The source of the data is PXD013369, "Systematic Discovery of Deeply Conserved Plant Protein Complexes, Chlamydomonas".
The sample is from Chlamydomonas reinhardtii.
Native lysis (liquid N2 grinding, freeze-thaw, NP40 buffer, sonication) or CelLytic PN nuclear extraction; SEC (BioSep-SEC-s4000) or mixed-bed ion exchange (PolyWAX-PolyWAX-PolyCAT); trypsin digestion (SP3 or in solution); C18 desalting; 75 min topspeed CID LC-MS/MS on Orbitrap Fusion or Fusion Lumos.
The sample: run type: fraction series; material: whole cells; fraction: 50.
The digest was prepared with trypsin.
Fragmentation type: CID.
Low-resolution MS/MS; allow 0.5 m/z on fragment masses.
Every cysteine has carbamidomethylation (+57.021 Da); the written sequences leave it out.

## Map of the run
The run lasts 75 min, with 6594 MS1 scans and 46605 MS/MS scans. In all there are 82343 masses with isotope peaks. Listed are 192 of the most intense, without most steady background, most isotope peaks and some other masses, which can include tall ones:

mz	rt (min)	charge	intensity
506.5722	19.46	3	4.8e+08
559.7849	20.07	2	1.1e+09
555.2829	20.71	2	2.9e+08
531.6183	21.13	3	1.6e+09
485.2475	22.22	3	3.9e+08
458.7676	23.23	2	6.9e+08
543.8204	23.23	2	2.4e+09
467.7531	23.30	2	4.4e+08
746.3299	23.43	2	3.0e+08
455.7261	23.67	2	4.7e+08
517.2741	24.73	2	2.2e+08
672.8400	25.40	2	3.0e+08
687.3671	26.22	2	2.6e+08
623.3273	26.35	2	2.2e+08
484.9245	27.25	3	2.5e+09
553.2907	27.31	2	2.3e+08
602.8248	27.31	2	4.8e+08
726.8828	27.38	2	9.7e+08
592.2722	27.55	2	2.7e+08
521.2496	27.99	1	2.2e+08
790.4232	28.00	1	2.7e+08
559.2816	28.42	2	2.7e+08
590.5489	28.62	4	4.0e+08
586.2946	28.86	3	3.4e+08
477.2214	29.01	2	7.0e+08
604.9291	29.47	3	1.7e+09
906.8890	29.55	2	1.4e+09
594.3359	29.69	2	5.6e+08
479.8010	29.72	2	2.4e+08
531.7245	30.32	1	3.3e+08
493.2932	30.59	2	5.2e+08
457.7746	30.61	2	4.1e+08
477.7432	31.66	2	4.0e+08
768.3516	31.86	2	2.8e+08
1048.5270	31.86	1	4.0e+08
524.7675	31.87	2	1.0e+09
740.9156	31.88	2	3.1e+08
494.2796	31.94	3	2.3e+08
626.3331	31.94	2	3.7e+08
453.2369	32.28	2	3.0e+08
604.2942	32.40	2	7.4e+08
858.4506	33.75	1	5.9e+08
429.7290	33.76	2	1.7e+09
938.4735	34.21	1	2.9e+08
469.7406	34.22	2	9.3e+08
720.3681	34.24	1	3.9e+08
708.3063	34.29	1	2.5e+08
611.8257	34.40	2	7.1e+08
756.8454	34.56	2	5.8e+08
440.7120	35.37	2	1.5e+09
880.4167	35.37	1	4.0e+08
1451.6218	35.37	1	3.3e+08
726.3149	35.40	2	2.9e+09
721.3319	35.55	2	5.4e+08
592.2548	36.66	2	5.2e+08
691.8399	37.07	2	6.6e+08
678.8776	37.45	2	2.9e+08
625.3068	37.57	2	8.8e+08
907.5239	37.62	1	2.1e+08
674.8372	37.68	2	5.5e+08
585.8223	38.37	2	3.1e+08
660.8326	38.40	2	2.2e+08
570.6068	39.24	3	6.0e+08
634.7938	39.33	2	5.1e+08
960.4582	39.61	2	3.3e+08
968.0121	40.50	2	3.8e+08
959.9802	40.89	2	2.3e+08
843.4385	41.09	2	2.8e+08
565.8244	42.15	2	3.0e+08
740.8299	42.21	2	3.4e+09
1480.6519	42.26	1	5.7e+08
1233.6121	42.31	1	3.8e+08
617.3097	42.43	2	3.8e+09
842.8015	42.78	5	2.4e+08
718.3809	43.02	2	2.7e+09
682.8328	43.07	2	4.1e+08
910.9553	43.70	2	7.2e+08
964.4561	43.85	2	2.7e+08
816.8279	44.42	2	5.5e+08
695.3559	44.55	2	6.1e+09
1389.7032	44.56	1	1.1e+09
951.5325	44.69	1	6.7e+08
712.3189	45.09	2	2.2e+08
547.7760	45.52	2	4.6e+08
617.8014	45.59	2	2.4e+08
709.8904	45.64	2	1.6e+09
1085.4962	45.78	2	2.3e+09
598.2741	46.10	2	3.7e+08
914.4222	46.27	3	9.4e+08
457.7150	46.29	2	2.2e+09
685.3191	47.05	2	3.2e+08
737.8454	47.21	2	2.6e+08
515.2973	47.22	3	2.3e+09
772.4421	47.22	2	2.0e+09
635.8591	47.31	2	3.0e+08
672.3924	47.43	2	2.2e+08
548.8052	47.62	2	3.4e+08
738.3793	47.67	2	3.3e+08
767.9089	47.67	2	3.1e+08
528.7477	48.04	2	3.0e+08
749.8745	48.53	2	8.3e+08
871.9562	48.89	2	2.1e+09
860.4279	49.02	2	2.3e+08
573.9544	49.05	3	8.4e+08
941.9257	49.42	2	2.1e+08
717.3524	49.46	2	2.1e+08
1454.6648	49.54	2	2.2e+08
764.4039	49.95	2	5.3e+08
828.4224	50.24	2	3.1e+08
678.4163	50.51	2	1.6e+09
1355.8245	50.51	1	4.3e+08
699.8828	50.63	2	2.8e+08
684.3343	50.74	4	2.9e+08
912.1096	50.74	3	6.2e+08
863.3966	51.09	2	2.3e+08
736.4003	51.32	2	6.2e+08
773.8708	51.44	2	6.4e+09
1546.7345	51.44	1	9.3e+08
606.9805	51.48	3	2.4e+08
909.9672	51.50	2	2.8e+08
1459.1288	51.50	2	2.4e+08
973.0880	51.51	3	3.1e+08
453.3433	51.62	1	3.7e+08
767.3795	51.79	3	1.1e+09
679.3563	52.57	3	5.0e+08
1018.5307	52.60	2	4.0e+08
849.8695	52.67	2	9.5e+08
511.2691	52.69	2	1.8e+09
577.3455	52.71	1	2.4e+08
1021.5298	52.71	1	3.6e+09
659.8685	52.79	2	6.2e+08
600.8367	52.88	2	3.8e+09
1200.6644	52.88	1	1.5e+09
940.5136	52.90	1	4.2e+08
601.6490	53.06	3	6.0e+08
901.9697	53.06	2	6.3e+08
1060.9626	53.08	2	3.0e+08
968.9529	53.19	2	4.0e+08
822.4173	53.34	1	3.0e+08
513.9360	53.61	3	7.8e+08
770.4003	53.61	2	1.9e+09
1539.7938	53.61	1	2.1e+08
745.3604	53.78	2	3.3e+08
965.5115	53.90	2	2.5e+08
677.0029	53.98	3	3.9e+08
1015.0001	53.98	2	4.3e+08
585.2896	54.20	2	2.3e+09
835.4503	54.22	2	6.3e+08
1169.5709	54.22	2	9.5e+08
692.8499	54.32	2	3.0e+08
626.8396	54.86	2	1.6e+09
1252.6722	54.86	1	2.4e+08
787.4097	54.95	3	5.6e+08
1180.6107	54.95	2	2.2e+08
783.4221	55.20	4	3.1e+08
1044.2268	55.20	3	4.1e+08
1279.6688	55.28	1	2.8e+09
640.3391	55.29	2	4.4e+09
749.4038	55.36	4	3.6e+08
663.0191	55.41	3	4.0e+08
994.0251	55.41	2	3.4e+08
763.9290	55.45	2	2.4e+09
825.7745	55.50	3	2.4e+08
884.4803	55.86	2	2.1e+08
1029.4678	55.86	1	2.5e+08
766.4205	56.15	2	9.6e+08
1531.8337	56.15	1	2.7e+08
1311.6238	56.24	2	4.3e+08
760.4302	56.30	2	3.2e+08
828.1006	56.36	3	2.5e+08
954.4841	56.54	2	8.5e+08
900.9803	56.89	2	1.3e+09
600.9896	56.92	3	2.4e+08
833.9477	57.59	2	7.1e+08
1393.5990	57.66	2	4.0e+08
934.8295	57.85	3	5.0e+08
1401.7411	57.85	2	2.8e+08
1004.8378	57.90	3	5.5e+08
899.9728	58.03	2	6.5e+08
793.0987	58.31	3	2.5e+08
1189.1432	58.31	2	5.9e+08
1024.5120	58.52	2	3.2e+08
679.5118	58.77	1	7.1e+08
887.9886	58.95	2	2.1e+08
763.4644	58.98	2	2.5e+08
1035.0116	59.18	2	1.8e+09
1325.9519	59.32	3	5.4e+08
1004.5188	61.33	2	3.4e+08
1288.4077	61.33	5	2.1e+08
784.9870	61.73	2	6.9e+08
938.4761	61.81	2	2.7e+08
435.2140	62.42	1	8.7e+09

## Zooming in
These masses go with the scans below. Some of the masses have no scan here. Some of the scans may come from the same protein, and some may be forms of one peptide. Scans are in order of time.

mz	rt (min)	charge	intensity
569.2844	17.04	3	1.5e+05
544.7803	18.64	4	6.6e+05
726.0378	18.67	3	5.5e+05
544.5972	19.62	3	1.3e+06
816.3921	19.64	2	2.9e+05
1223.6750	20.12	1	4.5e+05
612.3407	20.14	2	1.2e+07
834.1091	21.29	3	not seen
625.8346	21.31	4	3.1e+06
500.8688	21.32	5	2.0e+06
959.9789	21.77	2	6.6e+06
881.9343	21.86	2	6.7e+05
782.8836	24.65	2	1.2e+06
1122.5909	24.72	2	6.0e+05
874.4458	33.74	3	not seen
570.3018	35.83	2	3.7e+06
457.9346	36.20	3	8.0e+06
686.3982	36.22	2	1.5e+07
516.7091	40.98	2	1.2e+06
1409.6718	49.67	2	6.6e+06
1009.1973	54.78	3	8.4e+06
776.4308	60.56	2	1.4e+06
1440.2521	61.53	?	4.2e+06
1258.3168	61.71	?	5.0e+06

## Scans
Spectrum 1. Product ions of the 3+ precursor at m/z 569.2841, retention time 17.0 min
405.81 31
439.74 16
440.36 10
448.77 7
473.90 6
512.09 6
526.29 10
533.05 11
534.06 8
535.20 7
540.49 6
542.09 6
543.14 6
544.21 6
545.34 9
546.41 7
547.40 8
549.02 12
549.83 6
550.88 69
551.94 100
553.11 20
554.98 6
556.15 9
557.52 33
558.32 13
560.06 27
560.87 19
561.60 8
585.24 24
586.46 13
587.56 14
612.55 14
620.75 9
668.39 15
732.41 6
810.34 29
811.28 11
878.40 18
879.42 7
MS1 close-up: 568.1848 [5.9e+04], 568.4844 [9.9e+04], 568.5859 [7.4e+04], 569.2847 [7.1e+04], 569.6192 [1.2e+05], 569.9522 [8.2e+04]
Peak labels: 585.24 y5+, 810.34 y7+, 405.81 y7++, 668.39 y12++, 732.41 y13++, 448.77 b8++, 561.60 b10++, 878.40 b8-H2O+, 439.74 b8-H2O++, 811.28 y7+ isotope, 879.42 b8-H2O+ isotope
Rank 1: ELKPGENQPQPDPEK - 75%

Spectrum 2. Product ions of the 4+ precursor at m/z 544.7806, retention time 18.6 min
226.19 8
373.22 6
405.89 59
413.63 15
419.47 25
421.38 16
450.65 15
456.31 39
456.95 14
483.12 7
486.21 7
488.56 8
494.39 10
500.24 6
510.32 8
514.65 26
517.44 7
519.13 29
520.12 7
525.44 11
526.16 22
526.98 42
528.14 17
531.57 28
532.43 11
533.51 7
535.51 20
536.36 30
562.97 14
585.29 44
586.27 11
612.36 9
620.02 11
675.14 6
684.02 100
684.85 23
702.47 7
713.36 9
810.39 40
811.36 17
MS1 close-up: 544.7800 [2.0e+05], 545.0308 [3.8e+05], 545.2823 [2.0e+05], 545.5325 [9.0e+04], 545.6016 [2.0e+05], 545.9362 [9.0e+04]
Peak labels: 373.22 y3+, 585.29 y5+, 810.39 y7+, 405.89 y7++, 526.98 y9++, 421.38 b8++, 562.97 b11++, 684.02 b13++, 456.31 b13+++, 531.57 b15+++, 620.02 y11++ or b12++, 713.36 y6+ or b7+, 586.27 y5+ isotope, 811.36 y7+ isotope
Rank 1: TRGVGELKPGENQPQPDPEK - 90%

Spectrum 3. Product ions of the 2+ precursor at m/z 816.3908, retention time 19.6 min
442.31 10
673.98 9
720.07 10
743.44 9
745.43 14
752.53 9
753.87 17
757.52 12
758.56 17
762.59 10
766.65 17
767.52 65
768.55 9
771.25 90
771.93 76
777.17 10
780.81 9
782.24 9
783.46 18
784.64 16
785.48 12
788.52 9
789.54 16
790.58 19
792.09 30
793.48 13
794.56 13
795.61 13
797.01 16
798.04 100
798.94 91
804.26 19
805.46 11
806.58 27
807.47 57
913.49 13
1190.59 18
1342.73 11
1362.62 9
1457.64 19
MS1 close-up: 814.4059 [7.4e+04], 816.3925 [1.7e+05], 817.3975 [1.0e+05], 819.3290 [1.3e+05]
Peak labels: 745.43 y7+, 913.49 y9+, 1190.59 y11+, 1362.62 y13+, 442.31 b4+, 1342.73 b13+, 1457.64 b14+, 807.47 p-H2O++
Rank 1: LRGDYNPAPSAAEDR - 90%

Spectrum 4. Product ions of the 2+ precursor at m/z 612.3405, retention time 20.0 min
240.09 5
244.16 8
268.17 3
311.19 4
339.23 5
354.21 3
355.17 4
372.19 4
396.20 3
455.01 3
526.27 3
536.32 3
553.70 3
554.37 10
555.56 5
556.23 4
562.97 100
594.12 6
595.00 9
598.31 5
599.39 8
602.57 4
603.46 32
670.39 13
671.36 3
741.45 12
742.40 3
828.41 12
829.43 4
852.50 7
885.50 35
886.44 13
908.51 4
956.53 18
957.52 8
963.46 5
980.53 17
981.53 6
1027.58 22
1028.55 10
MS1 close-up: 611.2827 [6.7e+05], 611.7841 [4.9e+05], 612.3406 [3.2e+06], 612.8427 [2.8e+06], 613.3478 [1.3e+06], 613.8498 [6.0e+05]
Peak labels: 244.16 y2+, 372.19 y3+, 599.39 y5+, 670.39 y6+, 741.45 y7+, 828.41 y8+, 885.50 y9+, 956.53 y10+, 1027.58 y11+, 562.97 y12++, 268.17 b3+, 339.23 b4+, 396.20 b5+, 554.37 b7+, 852.50 b10+, 980.53 b11+, 354.21 y3-H2O+, 355.17 y3-NH3+, 536.32 b7-H2O+, 963.46 b11-NH3+, 311.19 a4+, 526.27 a7+, 603.46 p-H2O++, 555.56 b7+ isotope, 671.36 y6+ isotope, 742.40 y7+ isotope, 829.43 y8+ isotope, 886.44 y9+ isotope, 957.52 y10+ isotope, 981.53 b11+ isotope, 1028.55 y11+ isotope
Rank 1: VPAAGSAANIQPK - 99%

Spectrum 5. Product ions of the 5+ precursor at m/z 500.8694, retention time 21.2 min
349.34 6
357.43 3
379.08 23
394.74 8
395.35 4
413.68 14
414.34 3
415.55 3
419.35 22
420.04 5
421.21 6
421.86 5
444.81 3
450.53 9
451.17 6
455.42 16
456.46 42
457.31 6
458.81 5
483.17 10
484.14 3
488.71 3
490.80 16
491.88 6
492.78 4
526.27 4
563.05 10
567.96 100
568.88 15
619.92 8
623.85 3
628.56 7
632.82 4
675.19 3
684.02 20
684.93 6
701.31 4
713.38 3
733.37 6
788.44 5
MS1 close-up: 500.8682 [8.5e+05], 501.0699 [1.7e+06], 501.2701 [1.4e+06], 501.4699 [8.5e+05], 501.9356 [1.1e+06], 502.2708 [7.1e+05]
Compared with scan 2, the neutral mass is about 324.22 Da heavier. Recurring here: that scan's b11++, b13++ and b13+++. Moved by the same mass, divided by the ion's charge: that scan's y7++ to 567.96 (y10++ here).
Peak labels: 455.42 y8++, 567.96 y10++, 414.34 b4+, 713.38 b7+, 563.05 b11++, 619.92 b12++, 413.68 b12+++, 684.02 b13++, 456.46 b13+++
Rank 1: TRGVGELKPGENQPQPDPEKVPK - 90%

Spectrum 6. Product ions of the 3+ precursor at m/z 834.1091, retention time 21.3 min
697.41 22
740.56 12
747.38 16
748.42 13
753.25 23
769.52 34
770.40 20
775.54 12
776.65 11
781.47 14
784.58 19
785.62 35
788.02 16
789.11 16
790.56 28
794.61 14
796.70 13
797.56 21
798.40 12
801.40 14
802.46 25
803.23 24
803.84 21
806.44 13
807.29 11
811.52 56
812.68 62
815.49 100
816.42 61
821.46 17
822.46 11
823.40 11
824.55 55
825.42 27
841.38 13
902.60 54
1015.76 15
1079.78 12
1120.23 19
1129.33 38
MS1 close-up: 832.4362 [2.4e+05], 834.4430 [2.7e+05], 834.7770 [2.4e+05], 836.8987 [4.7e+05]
Peak labels: 697.41 y6+, 812.68 y7+, 841.38 b8+, 796.70 b15++, 902.60 b17++, 1079.78 b20++, 1129.33 b21++, 785.62 b22+++, 823.40 b8-H2O+, 753.25 y13++ or b21+++, 1015.76 y18++ or b19++
Rank 1: TRGVGELKPGENQPQPDPEKVPK - 90%

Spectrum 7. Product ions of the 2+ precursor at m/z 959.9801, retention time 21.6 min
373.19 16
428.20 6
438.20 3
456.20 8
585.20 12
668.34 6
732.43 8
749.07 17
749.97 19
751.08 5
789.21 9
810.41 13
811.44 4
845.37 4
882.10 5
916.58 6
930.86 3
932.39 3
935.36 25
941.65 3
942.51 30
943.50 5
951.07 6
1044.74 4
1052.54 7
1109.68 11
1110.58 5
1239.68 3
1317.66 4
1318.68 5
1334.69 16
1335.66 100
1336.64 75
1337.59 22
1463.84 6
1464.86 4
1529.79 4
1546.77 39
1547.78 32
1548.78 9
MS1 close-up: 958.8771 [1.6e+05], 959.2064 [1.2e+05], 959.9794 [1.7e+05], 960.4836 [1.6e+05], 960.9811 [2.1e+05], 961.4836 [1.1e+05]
Against scan 2, the neutral mass is about 257.15 Da lighter. Recurring here: scan 2's y3+, y5+ and y7+.
Peak labels: 373.19 y3+, 585.20 y5+, 810.41 y7+, 1052.54 y9+, 1335.66 y12+, 668.34 y12++, 1463.84 y13+, 732.43 y13++, 789.21 y14++, 882.10 y16++, 456.20 b5+, 1109.68 b11+, 1334.69 b13+, 1546.77 b15+, 1318.68 y12-NH3+, 438.20 b5-H2O+, 1529.79 b15-NH3+, 428.20 a5+, 951.07 p-H2O++, 811.44 y7+ isotope, 1110.58 b11+ isotope, 1336.64 y12+ isotope, 1464.86 y13+ isotope, 1547.78 b15+ isotope
Rank 1: GVGELKPGENQPQPDPEK - 90%

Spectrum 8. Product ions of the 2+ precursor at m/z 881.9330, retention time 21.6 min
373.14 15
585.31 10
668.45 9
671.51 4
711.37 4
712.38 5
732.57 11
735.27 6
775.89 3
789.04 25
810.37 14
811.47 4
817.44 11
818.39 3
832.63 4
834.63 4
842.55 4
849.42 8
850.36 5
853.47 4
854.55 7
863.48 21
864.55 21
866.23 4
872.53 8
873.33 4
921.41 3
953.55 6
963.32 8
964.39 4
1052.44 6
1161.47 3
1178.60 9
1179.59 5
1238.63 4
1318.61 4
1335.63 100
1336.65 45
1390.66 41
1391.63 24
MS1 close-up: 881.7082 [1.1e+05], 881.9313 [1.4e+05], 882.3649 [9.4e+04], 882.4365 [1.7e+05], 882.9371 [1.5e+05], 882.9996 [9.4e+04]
Against scan 7, the neutral mass is about 156.09 Da lighter. Recurring here: that scan's y3+, y5+, y7+, y9+, y12+, y12++, y13++ and y14++. Shifted by that mass: scan 7's b11+ to 953.55 (b9+ here), b13+ to 1178.60 (b11+ here), b15+ to 1390.66 (b13+ here).
Peak labels: 373.14 y3+, 585.31 y5+, 810.37 y7+, 1052.44 y9+, 1238.63 y11+, 1335.63 y12+, 668.45 y12++, 732.57 y13++, 789.04 y14++, 853.47 y15++, 711.37 b7+, 953.55 b9+, 1178.60 b11+, 1390.66 b13+, 921.41 y8-NH3+, 1318.61 y12-NH3+, 1161.47 b11-NH3+, 811.47 y7+ isotope, 1179.59 b11+ isotope, 1336.65 y12+ isotope, 1391.63 b13+ isotope
Rank 1: GELKPGENQPQPDPEK - 99%

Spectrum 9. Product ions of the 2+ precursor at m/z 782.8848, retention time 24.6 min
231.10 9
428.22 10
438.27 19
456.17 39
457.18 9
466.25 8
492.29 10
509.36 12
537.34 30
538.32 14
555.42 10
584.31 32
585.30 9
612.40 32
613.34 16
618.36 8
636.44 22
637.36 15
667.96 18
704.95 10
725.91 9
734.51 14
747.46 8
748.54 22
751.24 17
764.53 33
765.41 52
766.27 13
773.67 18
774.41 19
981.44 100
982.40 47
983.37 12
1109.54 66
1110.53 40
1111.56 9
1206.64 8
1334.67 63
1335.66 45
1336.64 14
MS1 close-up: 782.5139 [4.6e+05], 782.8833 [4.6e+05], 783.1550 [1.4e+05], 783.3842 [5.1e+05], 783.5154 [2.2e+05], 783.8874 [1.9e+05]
Against scan 7, this peptide measures about 354.19 Da lighter. Recurring here: scan 7's b13+. Moved by the same mass, divided by the ion's charge: scan 7's y5+ to 231.10 (y2+ here), y7+ to 456.17 (y4+ here), y12+ to 981.44 (y9+ here), y13+ to 1109.54 (y10+ here), y16++ to 704.95 (y13++ here).
Peak labels: 231.10 y2+, 456.17 y4+, 981.44 y9+, 1109.54 y10+, 704.95 y13++, 1206.64 b12+, 1334.67 b13+, 438.27 b5-H2O+, 428.22 a5+, 555.42 y10++ or b11++, 584.31 b6+ or y5+, 773.67 p-H2O++, 457.18 y4+ isotope, 982.40 y9+ isotope, 1110.53 y10+ isotope, 1335.66 b13+ isotope
Rank 1: GVGELKPGENQPQPD - 99%

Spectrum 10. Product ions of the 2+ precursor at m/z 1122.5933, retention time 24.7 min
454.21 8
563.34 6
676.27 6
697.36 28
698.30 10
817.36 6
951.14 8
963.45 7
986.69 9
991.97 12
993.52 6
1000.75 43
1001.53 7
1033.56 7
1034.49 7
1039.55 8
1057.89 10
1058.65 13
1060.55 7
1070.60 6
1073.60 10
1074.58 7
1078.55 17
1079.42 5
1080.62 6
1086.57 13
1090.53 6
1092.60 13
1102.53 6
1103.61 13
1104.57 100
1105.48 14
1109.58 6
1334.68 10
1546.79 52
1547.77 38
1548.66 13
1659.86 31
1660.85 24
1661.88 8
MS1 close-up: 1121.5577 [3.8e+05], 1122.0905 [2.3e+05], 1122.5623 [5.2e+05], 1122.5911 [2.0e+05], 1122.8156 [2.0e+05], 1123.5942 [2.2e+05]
Peak labels: 697.36 y6+, 1659.86 y15+, 1109.58 b11+, 1334.68 b13+, 1546.79 b15+, 1000.75 b19++, 454.21 y4-NH3+, 963.45 b10-H2O+, 1092.60 b11-NH3+, 951.14 y17++ or b18++, 698.30 y6+ isotope, 1547.77 b15+ isotope, 1660.85 y15+ isotope
Rank 1: GVGELKPGENQPQPDPEKVPK picked at isotope +1 - 80%

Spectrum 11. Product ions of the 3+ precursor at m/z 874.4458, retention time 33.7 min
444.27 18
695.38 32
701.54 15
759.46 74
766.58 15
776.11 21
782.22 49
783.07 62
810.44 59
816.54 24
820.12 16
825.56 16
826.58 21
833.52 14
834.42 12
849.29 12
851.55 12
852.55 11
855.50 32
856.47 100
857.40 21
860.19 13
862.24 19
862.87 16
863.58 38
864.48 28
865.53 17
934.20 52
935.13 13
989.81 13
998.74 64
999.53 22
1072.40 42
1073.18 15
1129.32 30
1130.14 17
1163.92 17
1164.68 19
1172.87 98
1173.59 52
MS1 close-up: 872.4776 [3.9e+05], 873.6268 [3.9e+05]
Peak labels: 701.54 y7+, 783.07 y14++, 833.52 y15++, 934.20 y17++, 998.74 y18++, 1072.40 y19++, 1129.32 y20++, 1172.87 y21++, 782.22 y21+++
Rank 1: YLSNFESNTPQCRPPKPSGLVTK picked at isotope +1 - 90%

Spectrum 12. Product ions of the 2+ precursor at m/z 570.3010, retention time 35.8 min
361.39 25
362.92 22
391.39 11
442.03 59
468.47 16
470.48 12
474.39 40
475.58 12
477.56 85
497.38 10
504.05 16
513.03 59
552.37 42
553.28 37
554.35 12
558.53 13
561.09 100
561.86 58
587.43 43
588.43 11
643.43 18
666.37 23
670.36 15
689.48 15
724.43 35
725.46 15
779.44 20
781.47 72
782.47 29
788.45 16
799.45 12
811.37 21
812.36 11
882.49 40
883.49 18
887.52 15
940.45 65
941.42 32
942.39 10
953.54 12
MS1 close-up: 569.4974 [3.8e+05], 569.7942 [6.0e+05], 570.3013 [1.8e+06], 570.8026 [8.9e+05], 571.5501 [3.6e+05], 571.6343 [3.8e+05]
Peak labels: 474.39 y3+, 587.43 y4+, 724.43 y5+, 362.92 y5++, 781.47 y6+, 391.39 y6++, 882.49 y7+, 442.03 y7++, 953.54 y8+, 477.56 y8++, 513.03 y9++, 666.37 b7+, 779.44 b8+, 561.09 p-H2O++, 475.58 y3+ isotope, 588.43 y4+ isotope, 725.46 y5+ isotope, 782.47 y6+ isotope, 883.49 y7+ isotope
Rank 1: DAATGHLLWR - 99%

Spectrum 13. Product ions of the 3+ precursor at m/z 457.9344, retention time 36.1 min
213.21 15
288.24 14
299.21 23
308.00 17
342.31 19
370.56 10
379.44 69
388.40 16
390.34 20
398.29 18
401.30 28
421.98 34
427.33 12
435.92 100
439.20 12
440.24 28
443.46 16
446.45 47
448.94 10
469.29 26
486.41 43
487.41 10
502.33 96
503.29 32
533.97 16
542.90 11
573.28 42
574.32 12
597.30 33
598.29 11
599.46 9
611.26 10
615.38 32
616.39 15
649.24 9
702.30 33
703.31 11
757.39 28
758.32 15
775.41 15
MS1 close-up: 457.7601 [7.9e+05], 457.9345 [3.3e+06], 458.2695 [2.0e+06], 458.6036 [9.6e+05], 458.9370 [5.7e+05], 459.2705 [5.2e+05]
Peak labels: 288.24 y2+, 401.30 y3+, 502.33 y4+, 615.38 y5+, 775.41 y6+, 388.40 y6++, 398.29 b3+, 469.29 b4+, 597.30 b5+, 757.39 b6+, 379.44 b6++, 435.92 b7++, 486.41 b8++, 542.90 b9++, 533.97 b9-H2O++, 299.21 b5++ or y5-H2O++, 503.29 y4+ isotope, 598.29 b5+ isotope, 616.39 y5+ isotope, 758.32 b6+ isotope
Rank 1: RQIAQCLTLLR - 99%

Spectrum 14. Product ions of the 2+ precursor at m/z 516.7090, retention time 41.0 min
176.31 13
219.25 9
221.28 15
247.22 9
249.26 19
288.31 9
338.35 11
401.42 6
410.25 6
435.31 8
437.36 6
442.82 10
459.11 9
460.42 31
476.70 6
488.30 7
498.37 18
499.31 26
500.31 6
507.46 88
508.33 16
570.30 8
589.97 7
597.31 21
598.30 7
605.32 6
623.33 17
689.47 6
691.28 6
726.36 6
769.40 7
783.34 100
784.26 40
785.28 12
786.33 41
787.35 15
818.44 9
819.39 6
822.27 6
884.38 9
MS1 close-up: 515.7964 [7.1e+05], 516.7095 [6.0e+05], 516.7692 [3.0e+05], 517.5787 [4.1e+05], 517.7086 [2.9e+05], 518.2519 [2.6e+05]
Peak labels: 623.33 y5+, 786.33 y6+, 459.11 y7++, 247.22 b2+, 410.25 b3+, 605.32 y5-H2O+, 769.40 y6-NH3+, 783.34 b6-H2O+, 219.25 a2+, 507.46 p-H2O++, 784.26 b6-H2O+ isotope, 787.35 y6+ isotope
Rank 1: DMYDEFGR - 99%

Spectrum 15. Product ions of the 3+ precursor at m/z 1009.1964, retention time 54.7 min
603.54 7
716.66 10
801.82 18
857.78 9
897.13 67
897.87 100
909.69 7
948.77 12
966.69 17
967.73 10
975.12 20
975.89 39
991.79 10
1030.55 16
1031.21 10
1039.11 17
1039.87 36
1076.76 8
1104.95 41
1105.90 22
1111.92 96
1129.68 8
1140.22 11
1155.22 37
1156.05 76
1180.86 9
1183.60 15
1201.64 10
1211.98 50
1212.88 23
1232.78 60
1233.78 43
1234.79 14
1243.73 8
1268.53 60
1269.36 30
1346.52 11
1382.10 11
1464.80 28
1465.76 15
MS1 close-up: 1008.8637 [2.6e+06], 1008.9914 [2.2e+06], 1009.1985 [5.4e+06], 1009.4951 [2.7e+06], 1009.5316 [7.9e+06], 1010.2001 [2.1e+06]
Peak labels: 909.69 y7+, 966.69 y8+, 1129.68 y9+, 1243.73 y10+, 897.13 y16++, 975.12 y17++, 1039.87 y18++, 1104.95 y19++, 1156.05 y20++, 1211.98 y21++, 1268.53 y22++, 603.54 b6+, 716.66 b7+, 948.77 b9+ or y8-H2O+, 1030.55 b19++ or y18-H2O++, 967.73 y8+ isotope
Rank 1: VYAGVLITMQ(+0.98)RPPNAGLNYGPFVEYVR - 40%; else VYAGVLITMQRPPN(+0.98)AGLNYGPFVEYVR - 25%; else VYAGVLITMQRPPNAGLNYGPFVEYVR picked at isotope +1 - 20%; else VYAGVLITMQRPPNAGLN(+0.98)YGPFVEYVR - 5%

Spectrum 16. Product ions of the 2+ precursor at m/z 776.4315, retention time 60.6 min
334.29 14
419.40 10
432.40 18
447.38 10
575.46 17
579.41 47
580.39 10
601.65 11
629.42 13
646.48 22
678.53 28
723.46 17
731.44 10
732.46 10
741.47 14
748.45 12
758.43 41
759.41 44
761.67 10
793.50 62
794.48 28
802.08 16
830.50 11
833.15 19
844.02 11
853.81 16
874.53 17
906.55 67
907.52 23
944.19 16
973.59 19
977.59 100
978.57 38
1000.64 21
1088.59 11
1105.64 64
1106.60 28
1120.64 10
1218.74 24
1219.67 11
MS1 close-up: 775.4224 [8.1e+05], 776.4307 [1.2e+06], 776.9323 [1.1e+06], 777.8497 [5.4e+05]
Peak labels: 432.40 y4+, 579.41 y5+, 678.53 y6+, 793.50 y7+, 906.55 y8+, 977.59 y9+, 1105.64 y10+, 1218.74 y11+, 334.29 b3+, 447.38 b4+, 575.46 b5+, 646.48 b6+, 759.41 b7+, 874.53 b8+, 973.59 b9+, 1120.64 b10+, 629.42 b6-NH3+, 741.47 b7-H2O+, 419.40 a4+, 580.39 y5+ isotope, 794.48 y7+ isotope, 907.52 y8+ isotope, 978.57 y9+ isotope, 1106.60 y10+ isotope, 1219.67 y11+ isotope
Rank 1: YGILQALDVFTGVR - 99%

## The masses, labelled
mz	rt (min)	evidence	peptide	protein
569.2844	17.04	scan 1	ELKPGENQPQPDPEK (uncertain)	Uncharacterized protein (A8HXM1), if the peptide is right
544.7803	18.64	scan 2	TRGVGELKPGENQPQPDPEK	Uncharacterized protein (A8HXM1)
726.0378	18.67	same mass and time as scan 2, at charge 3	TRGVGELKPGENQPQPDPEK	Uncharacterized protein (A8HXM1)
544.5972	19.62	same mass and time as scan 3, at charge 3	LRGDYNPAPSAAEDR	RNA binding protein (A0A2K3DJP0)
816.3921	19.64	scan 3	LRGDYNPAPSAAEDR	RNA binding protein (A0A2K3DJP0)
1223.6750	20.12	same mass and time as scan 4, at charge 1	VPAAGSAANIQPK	Flagellar associated protein (A0A2K3E0C1)
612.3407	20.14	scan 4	VPAAGSAANIQPK	Flagellar associated protein (A0A2K3E0C1)
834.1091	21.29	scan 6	TRGVGELKPGENQPQPDPEKVPK	Uncharacterized protein (A8HXM1)
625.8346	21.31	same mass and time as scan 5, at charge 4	TRGVGELKPGENQPQPDPEKVPK	Uncharacterized protein (A8HXM1)
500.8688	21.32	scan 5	TRGVGELKPGENQPQPDPEKVPK	Uncharacterized protein (A8HXM1)
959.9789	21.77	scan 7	GVGELKPGENQPQPDPEK	Uncharacterized protein (A8HXM1)
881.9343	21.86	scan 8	GELKPGENQPQPDPEK	Uncharacterized protein (A8HXM1)
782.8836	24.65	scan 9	GVGELKPGENQPQPD	Uncharacterized protein (A8HXM1)
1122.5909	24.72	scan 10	GVGELKPGENQPQPDPEKVPK picked at isotope +1 (uncertain)	Uncharacterized protein (A8HXM1), if the peptide is right
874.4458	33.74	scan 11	YLSNFESNTPQCRPPKPSGLVTK picked at isotope +1	Pyrrolo-quinoline quinone repeat domain-containing protein (A0A2K3E5W3)
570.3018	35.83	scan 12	DAATGHLLWR	Pyrrolo-quinoline quinone repeat domain-containing protein (A0A2K3E5W3)
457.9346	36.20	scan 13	RQIAQCLTLLR	Uncharacterized protein (A8HXM1)
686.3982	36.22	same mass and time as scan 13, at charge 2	RQIAQCLTLLR	Uncharacterized protein (A8HXM1)
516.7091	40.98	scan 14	DMYDEFGR	RNA binding protein (A0A2K3DJP0)
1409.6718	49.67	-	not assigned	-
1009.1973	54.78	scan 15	VYAGVLITMQ(+0.98)RPPNAGLNYGPFVEYVR (modification uncertain)	Flagellar associated protein (A0A2K3E0C1)
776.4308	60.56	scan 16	YGILQALDVFTGVR	Pyrrolo-quinoline quinone repeat domain-containing protein (A0A2K3E5W3)
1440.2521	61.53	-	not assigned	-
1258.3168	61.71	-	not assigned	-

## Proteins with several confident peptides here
- Scans 2, 5, 6, 7, 8, 9 and 13: 6 peptides of Uncharacterized protein (CHLRE_06g259850v5, A8HXM1). These scans cover residues 66-88 and 97-107 of its 134 residues. Scans 1 and 10 may belong here too.
- Scans 3 and 14: 2 peptides of RNA binding protein (CHLRE_07g328400v5, A0A2K3DJP0). These scans cover residues 386-393 and 417-431 of its 482 residues.
- Scans 4 and 15: 2 peptides of Flagellar associated protein (CHLRE_02g077800v5, A0A2K3E0C1). These scans cover residues 747-759 and 765-791 of its 813 residues.
- Scans 11, 12 and 16: 3 peptides of Pyrrolo-quinoline quinone repeat domain-containing protein (CHLRE_01g017900v5, A0A2K3E5W3). These scans cover residues 314-327, 545-554 and 829-851 of its 1053 residues.